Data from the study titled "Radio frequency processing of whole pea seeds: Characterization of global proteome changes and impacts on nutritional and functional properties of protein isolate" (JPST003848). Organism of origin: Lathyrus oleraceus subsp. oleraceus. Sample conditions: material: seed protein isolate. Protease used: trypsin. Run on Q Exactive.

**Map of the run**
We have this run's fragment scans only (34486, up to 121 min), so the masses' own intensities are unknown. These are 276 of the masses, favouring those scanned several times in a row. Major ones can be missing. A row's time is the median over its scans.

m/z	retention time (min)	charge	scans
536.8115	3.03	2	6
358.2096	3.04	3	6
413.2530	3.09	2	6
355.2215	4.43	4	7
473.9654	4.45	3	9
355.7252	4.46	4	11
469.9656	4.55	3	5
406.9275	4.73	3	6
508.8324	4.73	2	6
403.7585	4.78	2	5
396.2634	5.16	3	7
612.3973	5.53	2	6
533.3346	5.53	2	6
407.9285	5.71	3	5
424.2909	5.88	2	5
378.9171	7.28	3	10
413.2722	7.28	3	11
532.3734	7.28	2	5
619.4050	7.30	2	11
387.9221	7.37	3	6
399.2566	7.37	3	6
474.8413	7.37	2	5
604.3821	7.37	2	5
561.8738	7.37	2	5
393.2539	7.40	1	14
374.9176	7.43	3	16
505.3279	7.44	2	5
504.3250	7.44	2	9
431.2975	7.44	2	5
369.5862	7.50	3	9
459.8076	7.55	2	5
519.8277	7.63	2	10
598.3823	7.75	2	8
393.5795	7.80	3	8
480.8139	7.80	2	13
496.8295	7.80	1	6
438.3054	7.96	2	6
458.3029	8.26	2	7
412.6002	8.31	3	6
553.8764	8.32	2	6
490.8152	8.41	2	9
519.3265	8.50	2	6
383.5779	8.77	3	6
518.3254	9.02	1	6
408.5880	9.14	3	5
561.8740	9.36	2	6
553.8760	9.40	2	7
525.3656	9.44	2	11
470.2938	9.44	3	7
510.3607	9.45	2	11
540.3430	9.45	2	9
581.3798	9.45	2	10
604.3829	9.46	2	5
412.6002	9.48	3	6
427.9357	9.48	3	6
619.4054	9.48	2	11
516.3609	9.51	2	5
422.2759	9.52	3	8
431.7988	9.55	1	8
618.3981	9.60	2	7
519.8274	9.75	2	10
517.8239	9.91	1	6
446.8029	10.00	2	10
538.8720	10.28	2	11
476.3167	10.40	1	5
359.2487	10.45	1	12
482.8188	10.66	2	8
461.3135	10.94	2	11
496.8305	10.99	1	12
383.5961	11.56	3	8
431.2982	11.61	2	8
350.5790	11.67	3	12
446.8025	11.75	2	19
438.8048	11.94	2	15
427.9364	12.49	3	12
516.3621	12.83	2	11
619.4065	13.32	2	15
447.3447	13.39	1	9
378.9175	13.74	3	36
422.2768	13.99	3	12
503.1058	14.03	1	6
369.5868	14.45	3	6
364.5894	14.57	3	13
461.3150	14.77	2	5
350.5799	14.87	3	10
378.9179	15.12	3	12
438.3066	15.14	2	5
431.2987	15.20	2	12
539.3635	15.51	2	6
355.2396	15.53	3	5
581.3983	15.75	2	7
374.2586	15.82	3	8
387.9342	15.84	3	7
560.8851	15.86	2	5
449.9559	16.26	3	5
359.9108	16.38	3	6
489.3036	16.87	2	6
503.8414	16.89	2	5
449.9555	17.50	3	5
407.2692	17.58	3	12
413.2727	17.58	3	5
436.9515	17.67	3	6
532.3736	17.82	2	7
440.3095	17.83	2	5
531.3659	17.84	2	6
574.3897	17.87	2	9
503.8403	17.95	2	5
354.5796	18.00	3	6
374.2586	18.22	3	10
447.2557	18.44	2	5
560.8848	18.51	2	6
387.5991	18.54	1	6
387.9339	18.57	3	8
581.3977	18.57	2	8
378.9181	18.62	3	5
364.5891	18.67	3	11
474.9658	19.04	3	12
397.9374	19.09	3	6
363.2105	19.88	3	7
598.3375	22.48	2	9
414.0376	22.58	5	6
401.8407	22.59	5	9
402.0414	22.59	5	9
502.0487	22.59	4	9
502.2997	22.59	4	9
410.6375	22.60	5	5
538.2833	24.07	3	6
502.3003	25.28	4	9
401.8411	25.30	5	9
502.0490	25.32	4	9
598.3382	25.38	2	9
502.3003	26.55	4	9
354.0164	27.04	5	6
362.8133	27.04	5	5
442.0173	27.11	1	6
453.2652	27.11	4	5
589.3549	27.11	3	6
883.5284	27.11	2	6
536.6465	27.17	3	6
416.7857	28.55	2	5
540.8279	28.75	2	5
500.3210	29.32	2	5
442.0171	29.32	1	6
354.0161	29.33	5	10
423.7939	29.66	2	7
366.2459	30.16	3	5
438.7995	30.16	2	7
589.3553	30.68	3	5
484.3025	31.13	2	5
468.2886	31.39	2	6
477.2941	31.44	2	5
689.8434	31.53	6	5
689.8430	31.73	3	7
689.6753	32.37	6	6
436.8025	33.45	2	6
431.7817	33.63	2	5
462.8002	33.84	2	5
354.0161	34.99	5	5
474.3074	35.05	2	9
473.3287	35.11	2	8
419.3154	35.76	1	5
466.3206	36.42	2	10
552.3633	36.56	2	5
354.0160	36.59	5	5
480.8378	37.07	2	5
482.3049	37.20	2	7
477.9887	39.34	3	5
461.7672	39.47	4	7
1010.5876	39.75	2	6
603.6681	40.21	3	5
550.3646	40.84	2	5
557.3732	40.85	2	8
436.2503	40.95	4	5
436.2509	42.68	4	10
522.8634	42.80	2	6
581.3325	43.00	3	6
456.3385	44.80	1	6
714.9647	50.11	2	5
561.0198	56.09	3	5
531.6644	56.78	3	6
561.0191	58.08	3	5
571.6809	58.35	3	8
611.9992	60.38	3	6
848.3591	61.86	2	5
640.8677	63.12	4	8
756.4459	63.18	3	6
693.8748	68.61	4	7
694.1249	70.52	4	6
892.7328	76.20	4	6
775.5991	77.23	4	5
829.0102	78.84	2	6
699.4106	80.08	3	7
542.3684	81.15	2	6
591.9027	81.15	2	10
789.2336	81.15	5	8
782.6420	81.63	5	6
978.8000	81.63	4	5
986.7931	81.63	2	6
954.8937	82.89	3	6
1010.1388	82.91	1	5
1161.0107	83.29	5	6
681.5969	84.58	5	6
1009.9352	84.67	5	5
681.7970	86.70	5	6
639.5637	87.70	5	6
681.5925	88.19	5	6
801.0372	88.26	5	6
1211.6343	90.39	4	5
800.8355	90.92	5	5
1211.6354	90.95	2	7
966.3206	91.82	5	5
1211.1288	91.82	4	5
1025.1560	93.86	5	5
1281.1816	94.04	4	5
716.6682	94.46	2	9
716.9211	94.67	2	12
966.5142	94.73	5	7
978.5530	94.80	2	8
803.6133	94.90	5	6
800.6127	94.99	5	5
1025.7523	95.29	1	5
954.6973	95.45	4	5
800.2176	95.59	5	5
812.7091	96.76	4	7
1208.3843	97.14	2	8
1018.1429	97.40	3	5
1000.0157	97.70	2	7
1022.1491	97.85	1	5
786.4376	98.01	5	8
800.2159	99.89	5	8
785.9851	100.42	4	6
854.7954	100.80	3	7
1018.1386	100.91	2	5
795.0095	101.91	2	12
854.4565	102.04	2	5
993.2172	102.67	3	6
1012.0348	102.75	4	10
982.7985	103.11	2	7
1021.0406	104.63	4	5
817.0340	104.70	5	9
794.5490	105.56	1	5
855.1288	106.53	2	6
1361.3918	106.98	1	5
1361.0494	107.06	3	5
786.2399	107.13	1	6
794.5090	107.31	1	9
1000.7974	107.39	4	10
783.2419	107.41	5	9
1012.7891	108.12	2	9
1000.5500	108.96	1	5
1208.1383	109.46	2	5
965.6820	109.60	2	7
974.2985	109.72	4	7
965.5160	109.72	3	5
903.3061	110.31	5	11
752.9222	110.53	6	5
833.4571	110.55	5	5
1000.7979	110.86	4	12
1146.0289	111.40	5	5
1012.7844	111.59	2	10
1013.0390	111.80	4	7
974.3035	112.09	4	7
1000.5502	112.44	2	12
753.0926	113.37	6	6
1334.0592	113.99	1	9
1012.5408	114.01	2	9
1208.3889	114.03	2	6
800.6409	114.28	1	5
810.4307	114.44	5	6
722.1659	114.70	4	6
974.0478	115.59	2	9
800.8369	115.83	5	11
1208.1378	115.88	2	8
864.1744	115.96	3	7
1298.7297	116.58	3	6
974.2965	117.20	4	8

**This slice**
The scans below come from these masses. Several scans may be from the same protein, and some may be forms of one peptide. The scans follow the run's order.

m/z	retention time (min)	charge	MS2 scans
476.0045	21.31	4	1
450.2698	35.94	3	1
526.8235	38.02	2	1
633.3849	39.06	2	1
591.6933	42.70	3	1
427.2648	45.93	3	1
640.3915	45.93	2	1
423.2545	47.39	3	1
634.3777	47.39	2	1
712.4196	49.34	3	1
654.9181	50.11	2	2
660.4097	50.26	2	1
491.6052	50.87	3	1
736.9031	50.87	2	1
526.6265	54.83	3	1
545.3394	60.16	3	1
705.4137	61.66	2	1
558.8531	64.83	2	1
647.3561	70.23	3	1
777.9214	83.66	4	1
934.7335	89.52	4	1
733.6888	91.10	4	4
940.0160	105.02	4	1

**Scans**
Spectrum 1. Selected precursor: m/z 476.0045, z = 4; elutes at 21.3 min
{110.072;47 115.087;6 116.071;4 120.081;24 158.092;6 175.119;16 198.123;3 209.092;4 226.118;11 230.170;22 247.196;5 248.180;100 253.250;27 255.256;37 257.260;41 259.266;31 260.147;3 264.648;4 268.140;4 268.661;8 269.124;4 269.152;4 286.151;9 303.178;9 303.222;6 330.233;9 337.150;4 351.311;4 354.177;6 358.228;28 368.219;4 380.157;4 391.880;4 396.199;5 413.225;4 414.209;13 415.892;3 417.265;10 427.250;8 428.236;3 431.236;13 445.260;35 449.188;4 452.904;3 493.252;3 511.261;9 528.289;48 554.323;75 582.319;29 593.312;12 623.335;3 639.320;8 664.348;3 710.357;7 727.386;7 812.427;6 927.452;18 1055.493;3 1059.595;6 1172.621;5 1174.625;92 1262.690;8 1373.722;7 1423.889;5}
Ions assigned: no ion series assigned
Leading candidate: no confident match

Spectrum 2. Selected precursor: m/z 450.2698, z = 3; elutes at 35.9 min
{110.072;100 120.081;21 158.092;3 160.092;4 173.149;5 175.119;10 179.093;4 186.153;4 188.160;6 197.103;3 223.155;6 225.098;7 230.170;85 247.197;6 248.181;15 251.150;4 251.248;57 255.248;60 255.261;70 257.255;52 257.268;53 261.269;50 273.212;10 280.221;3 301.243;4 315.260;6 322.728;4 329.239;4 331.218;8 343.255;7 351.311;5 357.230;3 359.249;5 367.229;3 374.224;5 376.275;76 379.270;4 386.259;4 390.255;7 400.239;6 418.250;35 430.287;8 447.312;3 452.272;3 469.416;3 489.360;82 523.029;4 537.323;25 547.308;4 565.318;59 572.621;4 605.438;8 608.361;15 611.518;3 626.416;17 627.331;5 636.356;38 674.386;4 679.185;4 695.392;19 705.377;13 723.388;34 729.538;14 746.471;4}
Ions assigned:
mz,ion
376.275,y1
489.360,y2
626.416,y3
357.230,y4 2+
331.218,b1
418.250,b2
565.318,b3
636.356,b4
723.388,b5
359.249,y1-NH3
400.239,b2-H2O
547.308,b3-H2O
705.377,b5-H2O
390.255,a2
537.323,a3
608.361,a4
695.392,a5
197.103,int. SH-CO
223.155,int. HL-CO
225.098,int. SH
251.150,int. HL
110.072,imm(H)
120.081,imm(F)
230.170,intact tag
Leading candidate: (tmt)-TSFASHLK(tmt) (99%)
From: Uncharacterized protein (KIW84_022046, A0A9D4YAQ4)

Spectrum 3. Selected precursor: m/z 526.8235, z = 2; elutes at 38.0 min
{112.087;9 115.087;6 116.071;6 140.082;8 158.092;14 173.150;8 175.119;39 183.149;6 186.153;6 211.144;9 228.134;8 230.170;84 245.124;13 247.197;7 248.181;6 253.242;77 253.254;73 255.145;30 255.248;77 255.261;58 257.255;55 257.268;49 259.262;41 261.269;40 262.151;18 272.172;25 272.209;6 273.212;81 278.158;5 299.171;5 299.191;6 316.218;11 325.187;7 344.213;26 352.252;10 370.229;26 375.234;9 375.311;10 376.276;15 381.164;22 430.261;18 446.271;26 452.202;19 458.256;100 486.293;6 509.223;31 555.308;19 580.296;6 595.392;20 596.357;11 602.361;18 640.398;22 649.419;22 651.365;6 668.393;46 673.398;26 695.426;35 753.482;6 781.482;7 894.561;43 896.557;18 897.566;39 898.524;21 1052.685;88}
Ions assigned:
mz,ion
175.119,y1
272.172,y2
595.392,y5
344.213,b1
458.256,b2
555.308,b3
668.393,b4
781.482,b5
158.092,y1-NH3
255.145,y2-NH3
651.365,b4-NH3
316.218,a1
430.261,a2
640.398,a4
753.482,a5
325.187,int. NPL
112.087,imm(R-NH3)
230.170,intact tag
Leading candidate: (tmt)-NNPLLPR (99%)
From: DUF3700 domain-containing protein (KIW84_063299, A0A9D5A732)

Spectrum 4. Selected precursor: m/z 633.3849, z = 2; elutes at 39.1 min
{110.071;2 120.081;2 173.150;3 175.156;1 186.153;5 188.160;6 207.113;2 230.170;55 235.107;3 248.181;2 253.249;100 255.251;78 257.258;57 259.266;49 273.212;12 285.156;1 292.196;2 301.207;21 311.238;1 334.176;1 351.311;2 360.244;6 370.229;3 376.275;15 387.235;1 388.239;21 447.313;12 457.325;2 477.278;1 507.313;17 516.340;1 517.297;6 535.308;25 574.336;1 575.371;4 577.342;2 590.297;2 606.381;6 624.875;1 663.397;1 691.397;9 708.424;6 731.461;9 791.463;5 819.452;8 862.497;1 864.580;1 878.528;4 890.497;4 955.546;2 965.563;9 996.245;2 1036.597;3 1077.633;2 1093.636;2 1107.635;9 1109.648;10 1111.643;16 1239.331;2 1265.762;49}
Ions assigned:
mz,ion
376.275,y1
447.313,y2
575.371,y3
731.461,y5
878.528,y6
965.563,y7
301.207,b1
388.239,b2
535.308,b3
691.397,b5
819.452,b6
890.497,b7
370.229,b2-H2O
517.297,b3-H2O
273.212,a1
360.244,a2
507.313,a3
791.463,a6
862.497,a7
624.875,precursor-NH3 2+
1265.762,precursor
285.156,int. VGQ
334.176,int. SFV
120.081,imm(F)
230.170,intact tag
Leading candidate: (tmt)-ASFVGQAK(tmt) (99%)
From: Uncharacterized protein (KIW84_022046, A0A9D4YAQ4)

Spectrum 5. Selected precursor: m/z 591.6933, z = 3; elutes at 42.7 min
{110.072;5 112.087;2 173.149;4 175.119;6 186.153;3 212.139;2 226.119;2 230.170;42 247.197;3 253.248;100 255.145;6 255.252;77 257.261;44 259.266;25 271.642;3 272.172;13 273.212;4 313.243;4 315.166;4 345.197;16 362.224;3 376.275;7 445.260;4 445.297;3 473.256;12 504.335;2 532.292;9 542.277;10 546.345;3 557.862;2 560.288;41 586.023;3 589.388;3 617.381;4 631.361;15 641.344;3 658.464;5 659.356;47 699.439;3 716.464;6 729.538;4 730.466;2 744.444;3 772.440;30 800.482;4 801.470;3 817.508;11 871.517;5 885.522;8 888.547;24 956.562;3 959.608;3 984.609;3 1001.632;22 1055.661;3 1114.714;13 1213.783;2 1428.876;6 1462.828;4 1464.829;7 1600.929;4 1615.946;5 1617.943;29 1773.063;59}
Ions assigned:
mz,ion
175.119,y1
272.172,y2
716.464,y4
817.508,y5
888.547,y6
1001.632,y7
1114.714,y8
557.862,y8 2+
1213.783,y9
1428.876,y11
345.197,b1
473.256,b2
560.288,b3
659.356,b4
772.440,b5
885.522,b6
956.562,b7
255.145,y2-NH3
699.439,y4-NH3
800.482,y5-NH3
871.517,y6-NH3
984.609,y7-NH3
542.277,b3-H2O
641.344,b4-H2O
445.260,a2
532.292,a3
631.361,a4
744.444,a5
1773.063,precursor
315.166,int. QSV
546.345,int. TSK(tmt)
617.381,int. ATSK(tmt)
112.087,imm(R-NH3)
230.170,intact tag
Leading candidate: (tmt)-DQSVLLATSK(tmt)PR (99%)
From: 60S ribosomal protein L28-2 (KIW84_058102, A0A9D5ANL3)

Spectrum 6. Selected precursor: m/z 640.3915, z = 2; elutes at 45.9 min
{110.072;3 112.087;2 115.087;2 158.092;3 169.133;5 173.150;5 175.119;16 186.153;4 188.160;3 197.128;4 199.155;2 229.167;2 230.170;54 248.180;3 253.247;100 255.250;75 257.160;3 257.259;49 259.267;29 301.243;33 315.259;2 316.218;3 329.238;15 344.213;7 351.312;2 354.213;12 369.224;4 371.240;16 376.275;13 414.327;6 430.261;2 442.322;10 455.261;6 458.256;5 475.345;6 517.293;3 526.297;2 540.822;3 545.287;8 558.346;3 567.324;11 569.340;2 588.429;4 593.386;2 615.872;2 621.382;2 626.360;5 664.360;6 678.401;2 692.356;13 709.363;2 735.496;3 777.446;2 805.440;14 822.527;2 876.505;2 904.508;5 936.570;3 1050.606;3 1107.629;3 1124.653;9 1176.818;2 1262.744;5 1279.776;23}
Ions assigned:
mz,ion
376.275,y1
475.345,y2
588.429,y3
735.496,y4
822.527,y5
936.570,y6
344.213,b1
458.256,b2
545.287,b3
692.356,b4
805.440,b5
904.508,b6
316.218,a1
430.261,a2
517.293,a3
664.360,a4
777.446,a5
1279.776,precursor
230.170,intact tag
Leading candidate: (tmt)-NNSFLVK(tmt) (90%)
From: 60S ribosomal protein L28-2 (KIW84_058102, A0A9D5ANL3)

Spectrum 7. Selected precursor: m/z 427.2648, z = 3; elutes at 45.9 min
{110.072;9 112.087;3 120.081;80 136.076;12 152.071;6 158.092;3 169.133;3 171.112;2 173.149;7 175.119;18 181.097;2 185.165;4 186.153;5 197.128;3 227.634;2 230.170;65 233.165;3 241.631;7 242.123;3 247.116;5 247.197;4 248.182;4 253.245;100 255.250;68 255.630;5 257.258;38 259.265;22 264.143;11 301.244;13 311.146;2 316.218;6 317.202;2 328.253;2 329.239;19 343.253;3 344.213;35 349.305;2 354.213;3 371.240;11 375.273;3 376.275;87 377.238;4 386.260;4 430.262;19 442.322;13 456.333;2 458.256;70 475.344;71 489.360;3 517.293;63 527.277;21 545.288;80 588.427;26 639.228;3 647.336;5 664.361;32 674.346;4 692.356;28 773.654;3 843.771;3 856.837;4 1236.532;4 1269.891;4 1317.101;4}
Same neutral mass as scan 6, in a different charge state and at about the same time. The peaks in common include scan 6's b1, b2, b3, b4, y1, y2 and y3.
Ions assigned:
mz,ion
376.275,y1
475.344,y2
588.427,y3
344.213,b1
458.256,b2
545.288,b3
692.356,b4
527.277,b3-H2O
674.346,b4-H2O
316.218,a1
430.262,a2
517.293,a3
664.361,a4
120.081,imm(F)
230.170,intact tag
Leading candidate: (tmt)-NNSFLVK(tmt) (98%)
From: 60S ribosomal protein L28-2 (KIW84_058102, A0A9D5ANL3)

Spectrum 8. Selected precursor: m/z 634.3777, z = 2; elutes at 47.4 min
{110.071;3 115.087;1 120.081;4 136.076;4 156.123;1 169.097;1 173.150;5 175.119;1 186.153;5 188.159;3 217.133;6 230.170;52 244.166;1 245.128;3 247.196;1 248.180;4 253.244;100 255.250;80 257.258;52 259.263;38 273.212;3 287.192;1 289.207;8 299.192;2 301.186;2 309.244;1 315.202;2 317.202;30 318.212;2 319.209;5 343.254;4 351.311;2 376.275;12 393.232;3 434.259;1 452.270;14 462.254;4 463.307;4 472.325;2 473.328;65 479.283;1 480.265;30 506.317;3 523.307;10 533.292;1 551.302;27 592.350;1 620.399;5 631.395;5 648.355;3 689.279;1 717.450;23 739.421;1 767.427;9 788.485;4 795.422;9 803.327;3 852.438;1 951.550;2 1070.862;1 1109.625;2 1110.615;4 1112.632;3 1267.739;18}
Ions assigned:
mz,ion
376.275,y1
473.328,y2
620.399,y3
717.450,y4
788.485,y5
951.550,y6
317.202,b1
480.265,b2
551.302,b3
648.355,b4
795.422,b5
462.254,b2-H2O
533.292,b3-H2O
289.207,a1
452.270,a2
523.307,a3
767.427,a5
1267.739,precursor
120.081,imm(F)
136.076,imm(Y)
230.170,intact tag
Leading candidate: (tmt)-SYAPFPK(tmt) (99%)
From: DUF3700 domain-containing protein (KIW84_063299, A0A9D5A732)

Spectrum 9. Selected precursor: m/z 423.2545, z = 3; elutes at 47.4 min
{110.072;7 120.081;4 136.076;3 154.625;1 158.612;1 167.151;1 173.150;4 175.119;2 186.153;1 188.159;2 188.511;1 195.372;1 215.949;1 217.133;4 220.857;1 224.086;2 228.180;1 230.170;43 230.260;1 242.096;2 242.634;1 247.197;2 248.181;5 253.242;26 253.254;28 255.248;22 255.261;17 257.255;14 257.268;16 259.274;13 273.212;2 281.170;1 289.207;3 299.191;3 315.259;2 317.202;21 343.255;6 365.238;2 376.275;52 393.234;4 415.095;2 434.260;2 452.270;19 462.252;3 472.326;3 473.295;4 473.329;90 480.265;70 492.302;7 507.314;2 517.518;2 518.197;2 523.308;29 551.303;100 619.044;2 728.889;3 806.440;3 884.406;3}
The same neutral mass as scan 8, in a different charge state and at about the same time. The peaks in common include that scan's b1, b2, b3, y1 and y2.
Ions assigned:
mz,ion
376.275,y1
473.329,y2
317.202,b1
480.265,b2
551.303,b3
462.252,b2-H2O
289.207,a1
452.270,a2
523.308,a3
120.081,imm(F)
136.076,imm(Y)
230.170,intact tag
Leading candidate: (tmt)-SYAPFPK(tmt) (90%)
From: DUF3700 domain-containing protein (KIW84_063299, A0A9D5A732)

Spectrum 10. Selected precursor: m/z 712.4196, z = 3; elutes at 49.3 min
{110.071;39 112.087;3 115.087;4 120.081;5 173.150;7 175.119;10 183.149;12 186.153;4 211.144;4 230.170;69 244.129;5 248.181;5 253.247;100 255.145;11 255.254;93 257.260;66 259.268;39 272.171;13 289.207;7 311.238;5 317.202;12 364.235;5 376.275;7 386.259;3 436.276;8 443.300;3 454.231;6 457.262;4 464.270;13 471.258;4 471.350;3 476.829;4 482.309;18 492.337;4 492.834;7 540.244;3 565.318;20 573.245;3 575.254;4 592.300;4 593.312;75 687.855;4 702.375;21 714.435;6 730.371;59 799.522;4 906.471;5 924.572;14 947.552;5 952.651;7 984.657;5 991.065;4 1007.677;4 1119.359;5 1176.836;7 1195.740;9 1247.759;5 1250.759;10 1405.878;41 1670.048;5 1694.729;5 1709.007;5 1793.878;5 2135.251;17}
Ions assigned:
mz,ion
175.119,y1
272.171,y2
482.309,y4
952.651,y6
476.829,y6 2+
1195.740,y8
1405.878,y10
317.202,b1
464.270,b2
593.312,b3
730.371,b4
592.300,b8 2+
255.145,y2-NH3
289.207,a1
436.276,a2
565.318,a3
702.375,a4
454.231,int. PLNE
714.435,int. NELK(tmt)
924.572,int. PLNELK(tmt)
110.071,imm(H)
112.087,imm(R-NH3)
120.081,imm(F)
230.170,intact tag
Leading candidate: (tmt)-SFEHPLNELK(tmt)PIPR (99%)
From: DUF3700 domain-containing protein (KIW84_063299, A0A9D5A732)

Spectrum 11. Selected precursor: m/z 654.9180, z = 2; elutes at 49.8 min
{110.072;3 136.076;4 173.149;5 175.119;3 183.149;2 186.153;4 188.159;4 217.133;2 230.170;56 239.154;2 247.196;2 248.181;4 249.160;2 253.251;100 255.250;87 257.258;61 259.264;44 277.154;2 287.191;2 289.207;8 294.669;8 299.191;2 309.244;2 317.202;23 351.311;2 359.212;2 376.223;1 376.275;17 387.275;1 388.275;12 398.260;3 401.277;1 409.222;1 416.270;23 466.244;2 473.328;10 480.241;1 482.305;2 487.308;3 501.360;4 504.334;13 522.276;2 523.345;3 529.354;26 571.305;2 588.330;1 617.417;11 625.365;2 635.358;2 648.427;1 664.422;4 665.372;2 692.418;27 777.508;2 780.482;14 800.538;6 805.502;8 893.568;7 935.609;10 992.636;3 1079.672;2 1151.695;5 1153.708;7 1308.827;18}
Ions assigned:
mz,ion
376.275,y1
504.334,y2
617.417,y3
780.482,y4
893.568,y5
992.636,y6
317.202,b1
416.270,b2
529.354,b3
692.418,b4
805.502,b5
487.308,y2-NH3
398.260,b2-H2O
289.207,a1
388.275,a2
501.360,a3
664.422,a4
777.508,a5
1308.827,precursor
376.223,int. VIY
136.076,imm(Y)
230.170,intact tag
Leading candidate: (tmt)-SVIYIQK(tmt) (99%)
From: W2 domain-containing protein (KIW84_033421, A0A9D4XVS8)

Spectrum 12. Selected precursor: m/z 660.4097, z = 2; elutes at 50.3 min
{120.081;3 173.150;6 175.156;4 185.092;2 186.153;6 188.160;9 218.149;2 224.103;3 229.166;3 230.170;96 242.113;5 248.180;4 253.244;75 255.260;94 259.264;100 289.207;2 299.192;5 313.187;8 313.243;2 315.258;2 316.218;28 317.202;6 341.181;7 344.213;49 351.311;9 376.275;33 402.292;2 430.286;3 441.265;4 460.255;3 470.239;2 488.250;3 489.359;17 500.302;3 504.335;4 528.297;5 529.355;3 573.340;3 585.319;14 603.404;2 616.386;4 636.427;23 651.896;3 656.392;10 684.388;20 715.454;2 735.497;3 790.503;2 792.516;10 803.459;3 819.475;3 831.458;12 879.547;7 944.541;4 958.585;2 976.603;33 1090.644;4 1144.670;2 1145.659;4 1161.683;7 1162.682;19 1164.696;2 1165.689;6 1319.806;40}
Ions assigned:
mz,ion
376.275,y1
489.359,y2
636.427,y3
735.497,y4
792.516,y5
879.547,y6
976.603,y7
344.213,b1
441.265,b2
528.297,b3
585.319,b4
684.388,b5
831.458,b6
944.541,b7
958.585,y7-H2O
316.218,a1
500.302,a3
656.392,a5
803.459,a6
651.896,precursor-NH3 2+
1319.806,precursor
224.103,int. PSG-H2O
242.113,int. PSG
341.181,int. PSGV
488.250,int. PSGVF
120.081,imm(F)
230.170,intact tag
Leading candidate: (tmt)-NPSGVFLK(tmt) (99%)
From: Albumin-1 D (P62929)
Likely also present: (tmt)-SIVSVVQK(tmt)/2 at m/z 659.43, with b2 430.286, y2 504.335, b3 529.355, y3 603.404, b4 616.386, b5 715.454

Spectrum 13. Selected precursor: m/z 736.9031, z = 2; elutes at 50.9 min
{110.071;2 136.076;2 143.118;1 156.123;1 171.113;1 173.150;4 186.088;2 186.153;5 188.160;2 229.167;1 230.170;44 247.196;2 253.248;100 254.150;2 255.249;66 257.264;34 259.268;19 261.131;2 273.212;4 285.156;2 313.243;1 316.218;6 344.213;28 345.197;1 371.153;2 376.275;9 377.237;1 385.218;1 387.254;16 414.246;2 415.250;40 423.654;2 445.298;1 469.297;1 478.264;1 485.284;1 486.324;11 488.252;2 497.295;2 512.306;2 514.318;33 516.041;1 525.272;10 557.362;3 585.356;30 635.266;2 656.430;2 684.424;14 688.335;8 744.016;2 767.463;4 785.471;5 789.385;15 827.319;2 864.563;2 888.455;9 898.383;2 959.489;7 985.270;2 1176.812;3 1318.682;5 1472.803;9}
Ions assigned:
mz,ion
376.275,y1
525.272,y2
688.335,y3
789.385,y4
888.455,y5
959.489,y6
344.213,b1
415.250,b2
514.318,b3
585.356,b4
684.424,b5
785.471,b6
497.295,b3-NH3
767.463,b6-H2O
316.218,a1
387.254,a2
486.324,a3
557.362,a4
656.430,a5
1472.803,precursor
143.118,int. AV-CO
171.113,int. AV
136.076,imm(Y)
230.170,intact tag
Leading candidate: [+229.1629]-NAVAVTYC[+45.9877]K[+229.1629] (90%)
From: 40S ribosomal protein S16 (KIW84_010238, A0A9D4YMT2)

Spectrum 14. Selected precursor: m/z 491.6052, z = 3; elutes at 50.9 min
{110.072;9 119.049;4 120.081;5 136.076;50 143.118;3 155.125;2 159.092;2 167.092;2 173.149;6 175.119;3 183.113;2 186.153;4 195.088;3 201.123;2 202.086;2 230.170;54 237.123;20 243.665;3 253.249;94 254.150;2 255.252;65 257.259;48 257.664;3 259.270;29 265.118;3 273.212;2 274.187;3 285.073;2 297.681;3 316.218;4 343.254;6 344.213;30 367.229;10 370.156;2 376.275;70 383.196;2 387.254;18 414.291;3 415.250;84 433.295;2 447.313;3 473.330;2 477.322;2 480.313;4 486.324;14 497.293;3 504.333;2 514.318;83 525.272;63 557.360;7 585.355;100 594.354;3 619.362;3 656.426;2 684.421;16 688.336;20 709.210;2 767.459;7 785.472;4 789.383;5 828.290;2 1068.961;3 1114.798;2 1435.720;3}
Same neutral mass as scan 13, at another charge and at about the same time. Shared peaks include that scan's b3, b4, b5, b6, y1, y2, y3 and y4.
Ions assigned:
mz,ion
376.275,y1
525.272,y2
688.336,y3
789.383,y4
344.213,b1
415.250,b2
514.318,b3
585.355,b4
684.421,b5
785.472,b6
497.293,b3-NH3
767.459,b6-H2O
316.218,a1
387.254,a2
486.324,a3
557.360,a4
656.426,a5
183.113,int. VT-H2O
201.123,int. VT
237.123,int. TY-CO
265.118,int. TY
136.076,imm(Y)
230.170,intact tag
Leading candidate: [+229.1629]-NAVAVTYC[+45.9877]K[+229.1629] (90%)
From: 40S ribosomal protein S16 (KIW84_010238, A0A9D4YMT2)

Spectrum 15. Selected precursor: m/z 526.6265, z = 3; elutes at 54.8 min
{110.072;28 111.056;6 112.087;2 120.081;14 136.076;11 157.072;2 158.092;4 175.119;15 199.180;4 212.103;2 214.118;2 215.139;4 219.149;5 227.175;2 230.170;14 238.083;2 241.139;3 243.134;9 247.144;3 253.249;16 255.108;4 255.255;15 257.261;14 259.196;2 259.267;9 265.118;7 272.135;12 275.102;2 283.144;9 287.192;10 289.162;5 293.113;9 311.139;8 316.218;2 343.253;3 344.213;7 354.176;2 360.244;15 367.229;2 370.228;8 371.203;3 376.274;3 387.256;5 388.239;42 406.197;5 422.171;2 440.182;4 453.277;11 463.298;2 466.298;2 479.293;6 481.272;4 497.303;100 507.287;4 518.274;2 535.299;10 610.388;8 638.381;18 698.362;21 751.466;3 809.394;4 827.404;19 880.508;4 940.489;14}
Ions assigned:
mz,ion
175.119,y1
289.162,y2
535.299,y4
698.362,y5
827.404,y6
940.489,y7
287.192,b1
388.239,b2
638.381,b4
751.466,b5
880.508,b6
158.092,y1-NH3
272.135,y2-NH3
371.203,y3-NH3
518.274,y4-NH3
809.394,y6-H2O
370.228,b2-H2O
507.287,b3-H2O
367.229,b5-H2O 2+
259.196,a1
360.244,a2
497.303,a3
610.388,a4
199.180,int. LL-CO
214.118,int. VN
215.139,int. LE-CO
219.149,int. FV-CO
227.175,int. LL
243.134,int. LE
247.144,int. FV
265.118,int. EY-CO
275.102,int. EY-H2O
283.144,int. YF-CO
293.113,int. EY
311.139,int. YF
406.197,int. LEY
422.171,int. EYF-H2O
440.182,int. EYF
110.072,imm(H)
112.087,imm(R-NH3)
120.081,imm(F)
136.076,imm(Y)
230.170,intact tag
Leading candidate: (tmt)-GTHLLEYFVNR (99%)
From: UspA domain-containing protein (KIW84_011442, A0A9D5GV18)

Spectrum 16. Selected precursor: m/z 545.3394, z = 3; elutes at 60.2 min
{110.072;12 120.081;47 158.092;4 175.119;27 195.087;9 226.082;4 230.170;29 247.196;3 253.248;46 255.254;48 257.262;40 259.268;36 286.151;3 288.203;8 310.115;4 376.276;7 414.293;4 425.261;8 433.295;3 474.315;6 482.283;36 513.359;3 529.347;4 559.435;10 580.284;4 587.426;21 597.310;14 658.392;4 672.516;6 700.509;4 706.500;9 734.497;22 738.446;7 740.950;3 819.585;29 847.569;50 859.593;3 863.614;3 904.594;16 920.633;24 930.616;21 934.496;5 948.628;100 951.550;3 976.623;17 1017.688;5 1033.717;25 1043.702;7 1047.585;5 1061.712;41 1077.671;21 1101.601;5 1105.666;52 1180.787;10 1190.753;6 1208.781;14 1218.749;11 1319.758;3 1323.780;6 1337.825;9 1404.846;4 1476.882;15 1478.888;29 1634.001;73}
Ions assigned:
mz,ion
175.119,y1
529.347,y4
658.392,y5
934.496,y7
1047.585,y8
587.426,b1
700.509,b2
847.569,b3
976.623,b4
1105.666,b5
1218.749,b6
158.092,y1-NH3
286.151,y2-NH3
559.435,a1
672.516,a2
819.585,a3
948.628,a4
1077.671,a5
1190.753,a6
1634.001,precursor
120.081,imm(F)
230.170,intact tag
Leading candidate: (tmt)-K(tmt)LFEEILQR (99%)
From: Chloroplast lumen common family protein (KIW84_031785, A0A9D5B0S9)

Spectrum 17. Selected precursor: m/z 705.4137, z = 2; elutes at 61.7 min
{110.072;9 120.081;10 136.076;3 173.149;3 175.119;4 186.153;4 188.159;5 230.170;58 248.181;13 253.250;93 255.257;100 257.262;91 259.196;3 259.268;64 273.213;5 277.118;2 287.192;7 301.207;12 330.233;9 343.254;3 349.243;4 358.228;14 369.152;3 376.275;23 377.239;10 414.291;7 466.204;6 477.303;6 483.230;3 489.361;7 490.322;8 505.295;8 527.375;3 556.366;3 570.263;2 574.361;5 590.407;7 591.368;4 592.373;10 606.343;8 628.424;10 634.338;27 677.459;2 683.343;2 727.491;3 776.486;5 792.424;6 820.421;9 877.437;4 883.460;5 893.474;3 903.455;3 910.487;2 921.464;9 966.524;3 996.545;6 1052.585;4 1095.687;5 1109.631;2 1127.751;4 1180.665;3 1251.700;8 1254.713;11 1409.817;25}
Ions assigned:
mz,ion
376.275,y1
489.361,y2
590.407,y3
776.486,y4
1052.585,y6
287.192,b1
358.228,b2
505.295,b3
634.338,b4
820.421,b5
921.464,b6
903.455,b6-H2O
259.196,a1
330.233,a2
477.303,a3
606.343,a4
792.424,a5
893.474,a6
1409.817,precursor
120.081,imm(F)
230.170,intact tag
Leading candidate: (tmt)-GAFEWTIK(tmt) (99%)
From: UspA domain-containing protein (KIW84_011442, A0A9D5GV18)

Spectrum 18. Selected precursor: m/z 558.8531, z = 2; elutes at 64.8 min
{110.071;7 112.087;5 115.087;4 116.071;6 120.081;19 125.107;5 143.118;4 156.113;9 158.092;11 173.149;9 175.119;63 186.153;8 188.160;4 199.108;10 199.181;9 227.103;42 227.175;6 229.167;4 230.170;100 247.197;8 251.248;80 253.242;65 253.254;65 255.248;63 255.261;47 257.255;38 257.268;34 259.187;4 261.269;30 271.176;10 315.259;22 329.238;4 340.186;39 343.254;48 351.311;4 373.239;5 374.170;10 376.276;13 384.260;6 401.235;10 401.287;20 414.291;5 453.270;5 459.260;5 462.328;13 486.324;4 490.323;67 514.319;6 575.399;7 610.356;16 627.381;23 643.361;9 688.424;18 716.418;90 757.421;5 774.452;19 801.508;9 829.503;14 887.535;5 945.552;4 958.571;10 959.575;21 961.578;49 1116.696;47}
Ions assigned:
mz,ion
175.119,y1
401.287,y3
627.381,y5
774.452,y6
343.254,b1
490.323,b2
716.418,b4
829.503,b5
158.092,y1-NH3
271.176,y2-NH3
384.260,y3-NH3
610.356,y5-NH3
757.421,y6-NH3
315.259,a1
462.328,a2
688.424,a4
801.508,a5
1116.696,precursor
340.186,int. PEI
374.170,int. FPE
453.270,int. PEII
112.087,imm(R-NH3)
120.081,imm(F)
230.170,intact tag
Leading candidate: (tmt)-LFPEIIR (95%)
From: W2 domain-containing protein (KIW84_033421, A0A9D4XVS8)

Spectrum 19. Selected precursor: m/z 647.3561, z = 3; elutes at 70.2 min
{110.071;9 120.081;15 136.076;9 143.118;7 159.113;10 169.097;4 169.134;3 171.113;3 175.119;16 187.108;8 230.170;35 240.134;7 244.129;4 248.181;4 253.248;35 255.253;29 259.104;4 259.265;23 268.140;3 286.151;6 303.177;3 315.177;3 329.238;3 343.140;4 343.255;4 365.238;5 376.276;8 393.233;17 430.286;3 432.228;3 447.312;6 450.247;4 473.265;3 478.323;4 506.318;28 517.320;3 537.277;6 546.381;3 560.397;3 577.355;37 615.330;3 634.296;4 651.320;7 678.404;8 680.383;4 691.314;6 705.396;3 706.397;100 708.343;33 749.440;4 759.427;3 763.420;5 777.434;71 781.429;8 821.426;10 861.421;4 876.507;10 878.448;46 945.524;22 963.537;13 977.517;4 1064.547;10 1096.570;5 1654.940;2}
Ions assigned:
mz,ion
175.119,y1
303.177,y2
450.247,y3
537.277,y4
651.320,y5
708.343,y6
821.426,y7
878.448,y8
977.517,y9
1064.547,y10
393.233,b1
506.318,b2
577.355,b3
706.397,b4
777.434,b5
876.507,b6
963.537,b7
286.151,y2-NH3
634.296,y5-NH3
691.314,y6-NH3
861.421,y8-NH3
759.427,b5-H2O
945.524,b7-H2O
365.238,a1
478.323,a2
678.404,a4
749.440,a5
143.118,int. AV-CO
159.113,int. VS-CO
169.097,int. VS-H2O
171.113,int. AV
187.108,int. VS
244.129,int. SVG
259.104,int. GNS
120.081,imm(F)
136.076,imm(Y)
230.170,intact tag
Leading candidate: (tmt)-YLAEAVSVGLGNSFQR (99%)
From: Ubiquinone biosynthesis protein (KIW84_040665, A0A9D4X631)

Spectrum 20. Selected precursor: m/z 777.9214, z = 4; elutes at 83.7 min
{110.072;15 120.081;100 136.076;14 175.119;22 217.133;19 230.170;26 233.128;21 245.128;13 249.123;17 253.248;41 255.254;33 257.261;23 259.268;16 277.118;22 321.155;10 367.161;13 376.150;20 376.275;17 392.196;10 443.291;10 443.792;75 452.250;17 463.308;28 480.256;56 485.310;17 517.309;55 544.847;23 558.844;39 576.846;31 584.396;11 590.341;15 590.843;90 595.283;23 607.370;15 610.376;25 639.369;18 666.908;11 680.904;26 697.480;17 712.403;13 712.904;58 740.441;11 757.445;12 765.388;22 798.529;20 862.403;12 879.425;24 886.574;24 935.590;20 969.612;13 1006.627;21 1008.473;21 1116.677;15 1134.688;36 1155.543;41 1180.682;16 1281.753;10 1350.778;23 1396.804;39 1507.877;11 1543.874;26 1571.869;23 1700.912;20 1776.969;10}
Ions assigned:
mz,ion
376.275,y1
463.308,y2
610.376,y3
757.445,y4
584.396,b4
697.480,b5
798.529,b6
935.590,b7
1006.627,b8
1134.688,b9
1281.753,b10
1116.677,b9-H2O
558.844,b9-H2O 2+
1350.778,b11-H2O
367.161,int. PPDG
376.150,int. PYD
110.072,imm(H)
120.081,imm(F)
136.076,imm(Y)
230.170,intact tag
Leading candidate: (tmt)-AIVALTHAQFSPPDGLPYDEFFSK(tmt) (90%)
From: Translocase of chloroplast 34 (TOC34, Q41009)
Likely also present: (tmt)-K(tmt)IADM(ox)FPFFEGTVFENGIDAAYR/4 at m/z 778.91, with y1 175.119, y4 480.256, y5 595.283, y7 765.388, b4 886.574, y9 1008.473, y10 1155.543, b6 1180.682, b9 1571.869, b10 1700.912

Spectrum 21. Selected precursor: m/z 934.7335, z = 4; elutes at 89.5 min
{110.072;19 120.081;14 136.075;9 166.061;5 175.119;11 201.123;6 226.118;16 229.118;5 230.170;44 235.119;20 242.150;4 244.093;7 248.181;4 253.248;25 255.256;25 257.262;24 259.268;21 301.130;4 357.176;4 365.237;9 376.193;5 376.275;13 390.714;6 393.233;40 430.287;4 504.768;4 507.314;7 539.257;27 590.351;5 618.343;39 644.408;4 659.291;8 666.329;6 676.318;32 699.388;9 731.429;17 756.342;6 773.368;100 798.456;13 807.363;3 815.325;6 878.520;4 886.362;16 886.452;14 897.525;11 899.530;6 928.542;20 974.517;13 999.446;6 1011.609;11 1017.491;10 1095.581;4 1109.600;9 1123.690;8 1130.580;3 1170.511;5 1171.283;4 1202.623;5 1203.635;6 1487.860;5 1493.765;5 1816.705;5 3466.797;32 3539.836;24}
Ions assigned:
mz,ion
376.275,y1
928.542,y6
666.329,b4
815.325,b5
886.362,b6
999.446,b7
1170.511,b9
120.081,imm(F)
136.075,imm(Y)
230.170,intact tag
Leading candidate: [+229.1629]-GSYEC[+45.9877]AIGNFGVPQYGGTLIGSVVYPNVNQK[+229.1629] (60%); something unlisted (40%)
From: Vacuolar-sorting receptor 1 (KIW84_033920, A0A9D4Y2M1), if the peptide is right

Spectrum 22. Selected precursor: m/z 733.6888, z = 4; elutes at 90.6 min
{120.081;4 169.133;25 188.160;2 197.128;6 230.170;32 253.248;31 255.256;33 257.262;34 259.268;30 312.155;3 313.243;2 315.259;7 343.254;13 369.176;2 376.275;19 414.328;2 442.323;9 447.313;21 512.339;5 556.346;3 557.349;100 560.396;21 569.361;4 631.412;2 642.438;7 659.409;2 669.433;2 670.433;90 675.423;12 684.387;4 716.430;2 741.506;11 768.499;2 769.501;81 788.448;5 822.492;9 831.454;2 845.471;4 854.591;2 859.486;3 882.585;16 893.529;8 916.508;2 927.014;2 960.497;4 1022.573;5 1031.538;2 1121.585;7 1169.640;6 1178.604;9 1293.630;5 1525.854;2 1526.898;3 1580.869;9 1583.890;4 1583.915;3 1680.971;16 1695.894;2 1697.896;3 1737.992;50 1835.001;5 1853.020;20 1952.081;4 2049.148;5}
Ions assigned: no ion series assigned
Leading candidate: no peptide assigned

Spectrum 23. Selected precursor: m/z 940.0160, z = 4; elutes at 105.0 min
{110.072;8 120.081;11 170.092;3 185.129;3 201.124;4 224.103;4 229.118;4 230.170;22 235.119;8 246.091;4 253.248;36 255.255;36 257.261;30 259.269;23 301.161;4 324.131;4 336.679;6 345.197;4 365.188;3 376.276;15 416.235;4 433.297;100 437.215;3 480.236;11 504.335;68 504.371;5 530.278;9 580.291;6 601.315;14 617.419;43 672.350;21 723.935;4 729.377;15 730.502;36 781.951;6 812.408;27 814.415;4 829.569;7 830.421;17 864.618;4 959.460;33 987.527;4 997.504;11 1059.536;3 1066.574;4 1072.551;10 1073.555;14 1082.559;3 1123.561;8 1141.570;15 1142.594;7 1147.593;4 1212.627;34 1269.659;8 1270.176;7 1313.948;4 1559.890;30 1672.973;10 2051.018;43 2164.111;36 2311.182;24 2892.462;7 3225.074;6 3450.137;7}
Ions assigned:
mz,ion
376.276,y1
433.297,y2
504.335,y3
617.419,y4
730.502,y5
829.569,y6
723.935,y12 2+
345.197,b1
416.235,b2
530.278,b3
601.315,b4
672.350,b5
729.377,b6
830.421,b7
959.460,b8
1072.551,b9
997.504,b18 2+
2051.018,b19
2164.111,b20
1082.559,b20 2+
2311.182,b21
1212.627,b22 2+
1269.659,b23 2+
812.408,b7-H2O
1141.570,b10-H2O
1073.555,b20-H2O 2+
185.129,int. AL
201.124,int. IS
229.118,int. VE
246.091,int. NM
324.131,int. EHG
437.215,int. EHGL
110.072,imm(H)
120.081,imm(F)
230.170,intact tag
Leading candidate: (tmt)-DANAAGTEISALEGVVEHGLFLNMATSVIIAGK(tmt) (99%)
From: ribose-5-phosphate isomerase (KIW84_030372, A0A9D4XP55)

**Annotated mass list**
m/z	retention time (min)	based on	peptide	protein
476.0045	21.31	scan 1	unassigned	-
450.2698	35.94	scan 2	(tmt)-TSFASHLK(tmt)	Uncharacterized protein (A0A9D4YAQ4)
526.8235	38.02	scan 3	(tmt)-NNPLLPR	DUF3700 domain-containing protein (A0A9D5A732)
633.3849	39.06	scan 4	(tmt)-ASFVGQAK(tmt)	Uncharacterized protein (A0A9D4YAQ4)
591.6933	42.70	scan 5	(tmt)-DQSVLLATSK(tmt)PR	60S ribosomal protein L28-2 (A0A9D5ANL3)
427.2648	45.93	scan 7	(tmt)-NNSFLVK(tmt)	60S ribosomal protein L28-2 (A0A9D5ANL3)
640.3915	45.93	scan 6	(tmt)-NNSFLVK(tmt)	60S ribosomal protein L28-2 (A0A9D5ANL3)
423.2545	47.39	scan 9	(tmt)-SYAPFPK(tmt)	DUF3700 domain-containing protein (A0A9D5A732)
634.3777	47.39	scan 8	(tmt)-SYAPFPK(tmt)	DUF3700 domain-containing protein (A0A9D5A732)
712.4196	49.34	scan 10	(tmt)-SFEHPLNELK(tmt)PIPR	DUF3700 domain-containing protein (A0A9D5A732)
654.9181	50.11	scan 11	(tmt)-SVIYIQK(tmt)	W2 domain-containing protein (A0A9D4XVS8)
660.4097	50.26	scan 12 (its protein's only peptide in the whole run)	(tmt)-NPSGVFLK(tmt)	Albumin-1 D (P62929) (rests on one peptide)
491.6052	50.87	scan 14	[+229.1629]-NAVAVTYC[+45.9877]K[+229.1629]	40S ribosomal protein S16 (A0A9D4YMT2)
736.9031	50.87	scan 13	[+229.1629]-NAVAVTYC[+45.9877]K[+229.1629]	40S ribosomal protein S16 (A0A9D4YMT2)
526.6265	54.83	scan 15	(tmt)-GTHLLEYFVNR	UspA domain-containing protein (A0A9D5GV18)
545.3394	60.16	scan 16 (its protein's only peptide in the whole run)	(tmt)-K(tmt)LFEEILQR	Chloroplast lumen common family protein (A0A9D5B0S9) (rests on one peptide)
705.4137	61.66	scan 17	(tmt)-GAFEWTIK(tmt)	UspA domain-containing protein (A0A9D5GV18)
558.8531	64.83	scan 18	(tmt)-LFPEIIR	W2 domain-containing protein (A0A9D4XVS8)
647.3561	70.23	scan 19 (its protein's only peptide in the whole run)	(tmt)-YLAEAVSVGLGNSFQR	Ubiquinone biosynthesis protein (A0A9D4X631) (rests on one peptide)
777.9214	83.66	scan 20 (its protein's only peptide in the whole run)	(tmt)-AIVALTHAQFSPPDGLPYDEFFSK(tmt)	TOC34 (rests on one peptide)
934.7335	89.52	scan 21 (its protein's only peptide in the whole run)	[+229.1629]-GSYEC[+45.9877]AIGNFGVPQYGGTLIGSVVYPNVNQK[+229.1629] (uncertain)	Vacuolar-sorting receptor 1 (A0A9D4Y2M1), if the peptide is right (rests on one peptide)
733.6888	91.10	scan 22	unassigned	-
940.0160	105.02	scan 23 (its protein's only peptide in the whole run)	(tmt)-DANAAGTEISALEGVVEHGLFLNMATSVIIAGK(tmt)	ribose-5-phosphate isomerase (A0A9D4XP55) (rests on one peptide)

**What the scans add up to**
- Scans 2 and 4: 2 peptides of Uncharacterized protein (KIW84_022046, A0A9D4YAQ4). These scans cover residues 18-25 and 44-51 of its 88 residues.
- Scans 3, 8, 9 and 10: 3 peptides of DUF3700 domain-containing protein (KIW84_063299, A0A9D5A732). These scans cover residues 61-67, 181-187 and 199-212 of its 250 residues.
- Scans 5, 6 and 7: 2 peptides of 60S ribosomal protein L28-2 (KIW84_058102, A0A9D5ANL3). These scans cover residues 48-54 and 97-108 of its 175 residues.
- Scans 11 and 18: 2 peptides of W2 domain-containing protein (KIW84_033421, A0A9D4XVS8). These scans cover residues 106-112 and 358-364 of its 411 residues.
- Scans 15 and 17: 2 peptides of UspA domain-containing protein (KIW84_011442, A0A9D5GV18). These scans cover residues 29-36 and 85-95 of its 175 residues.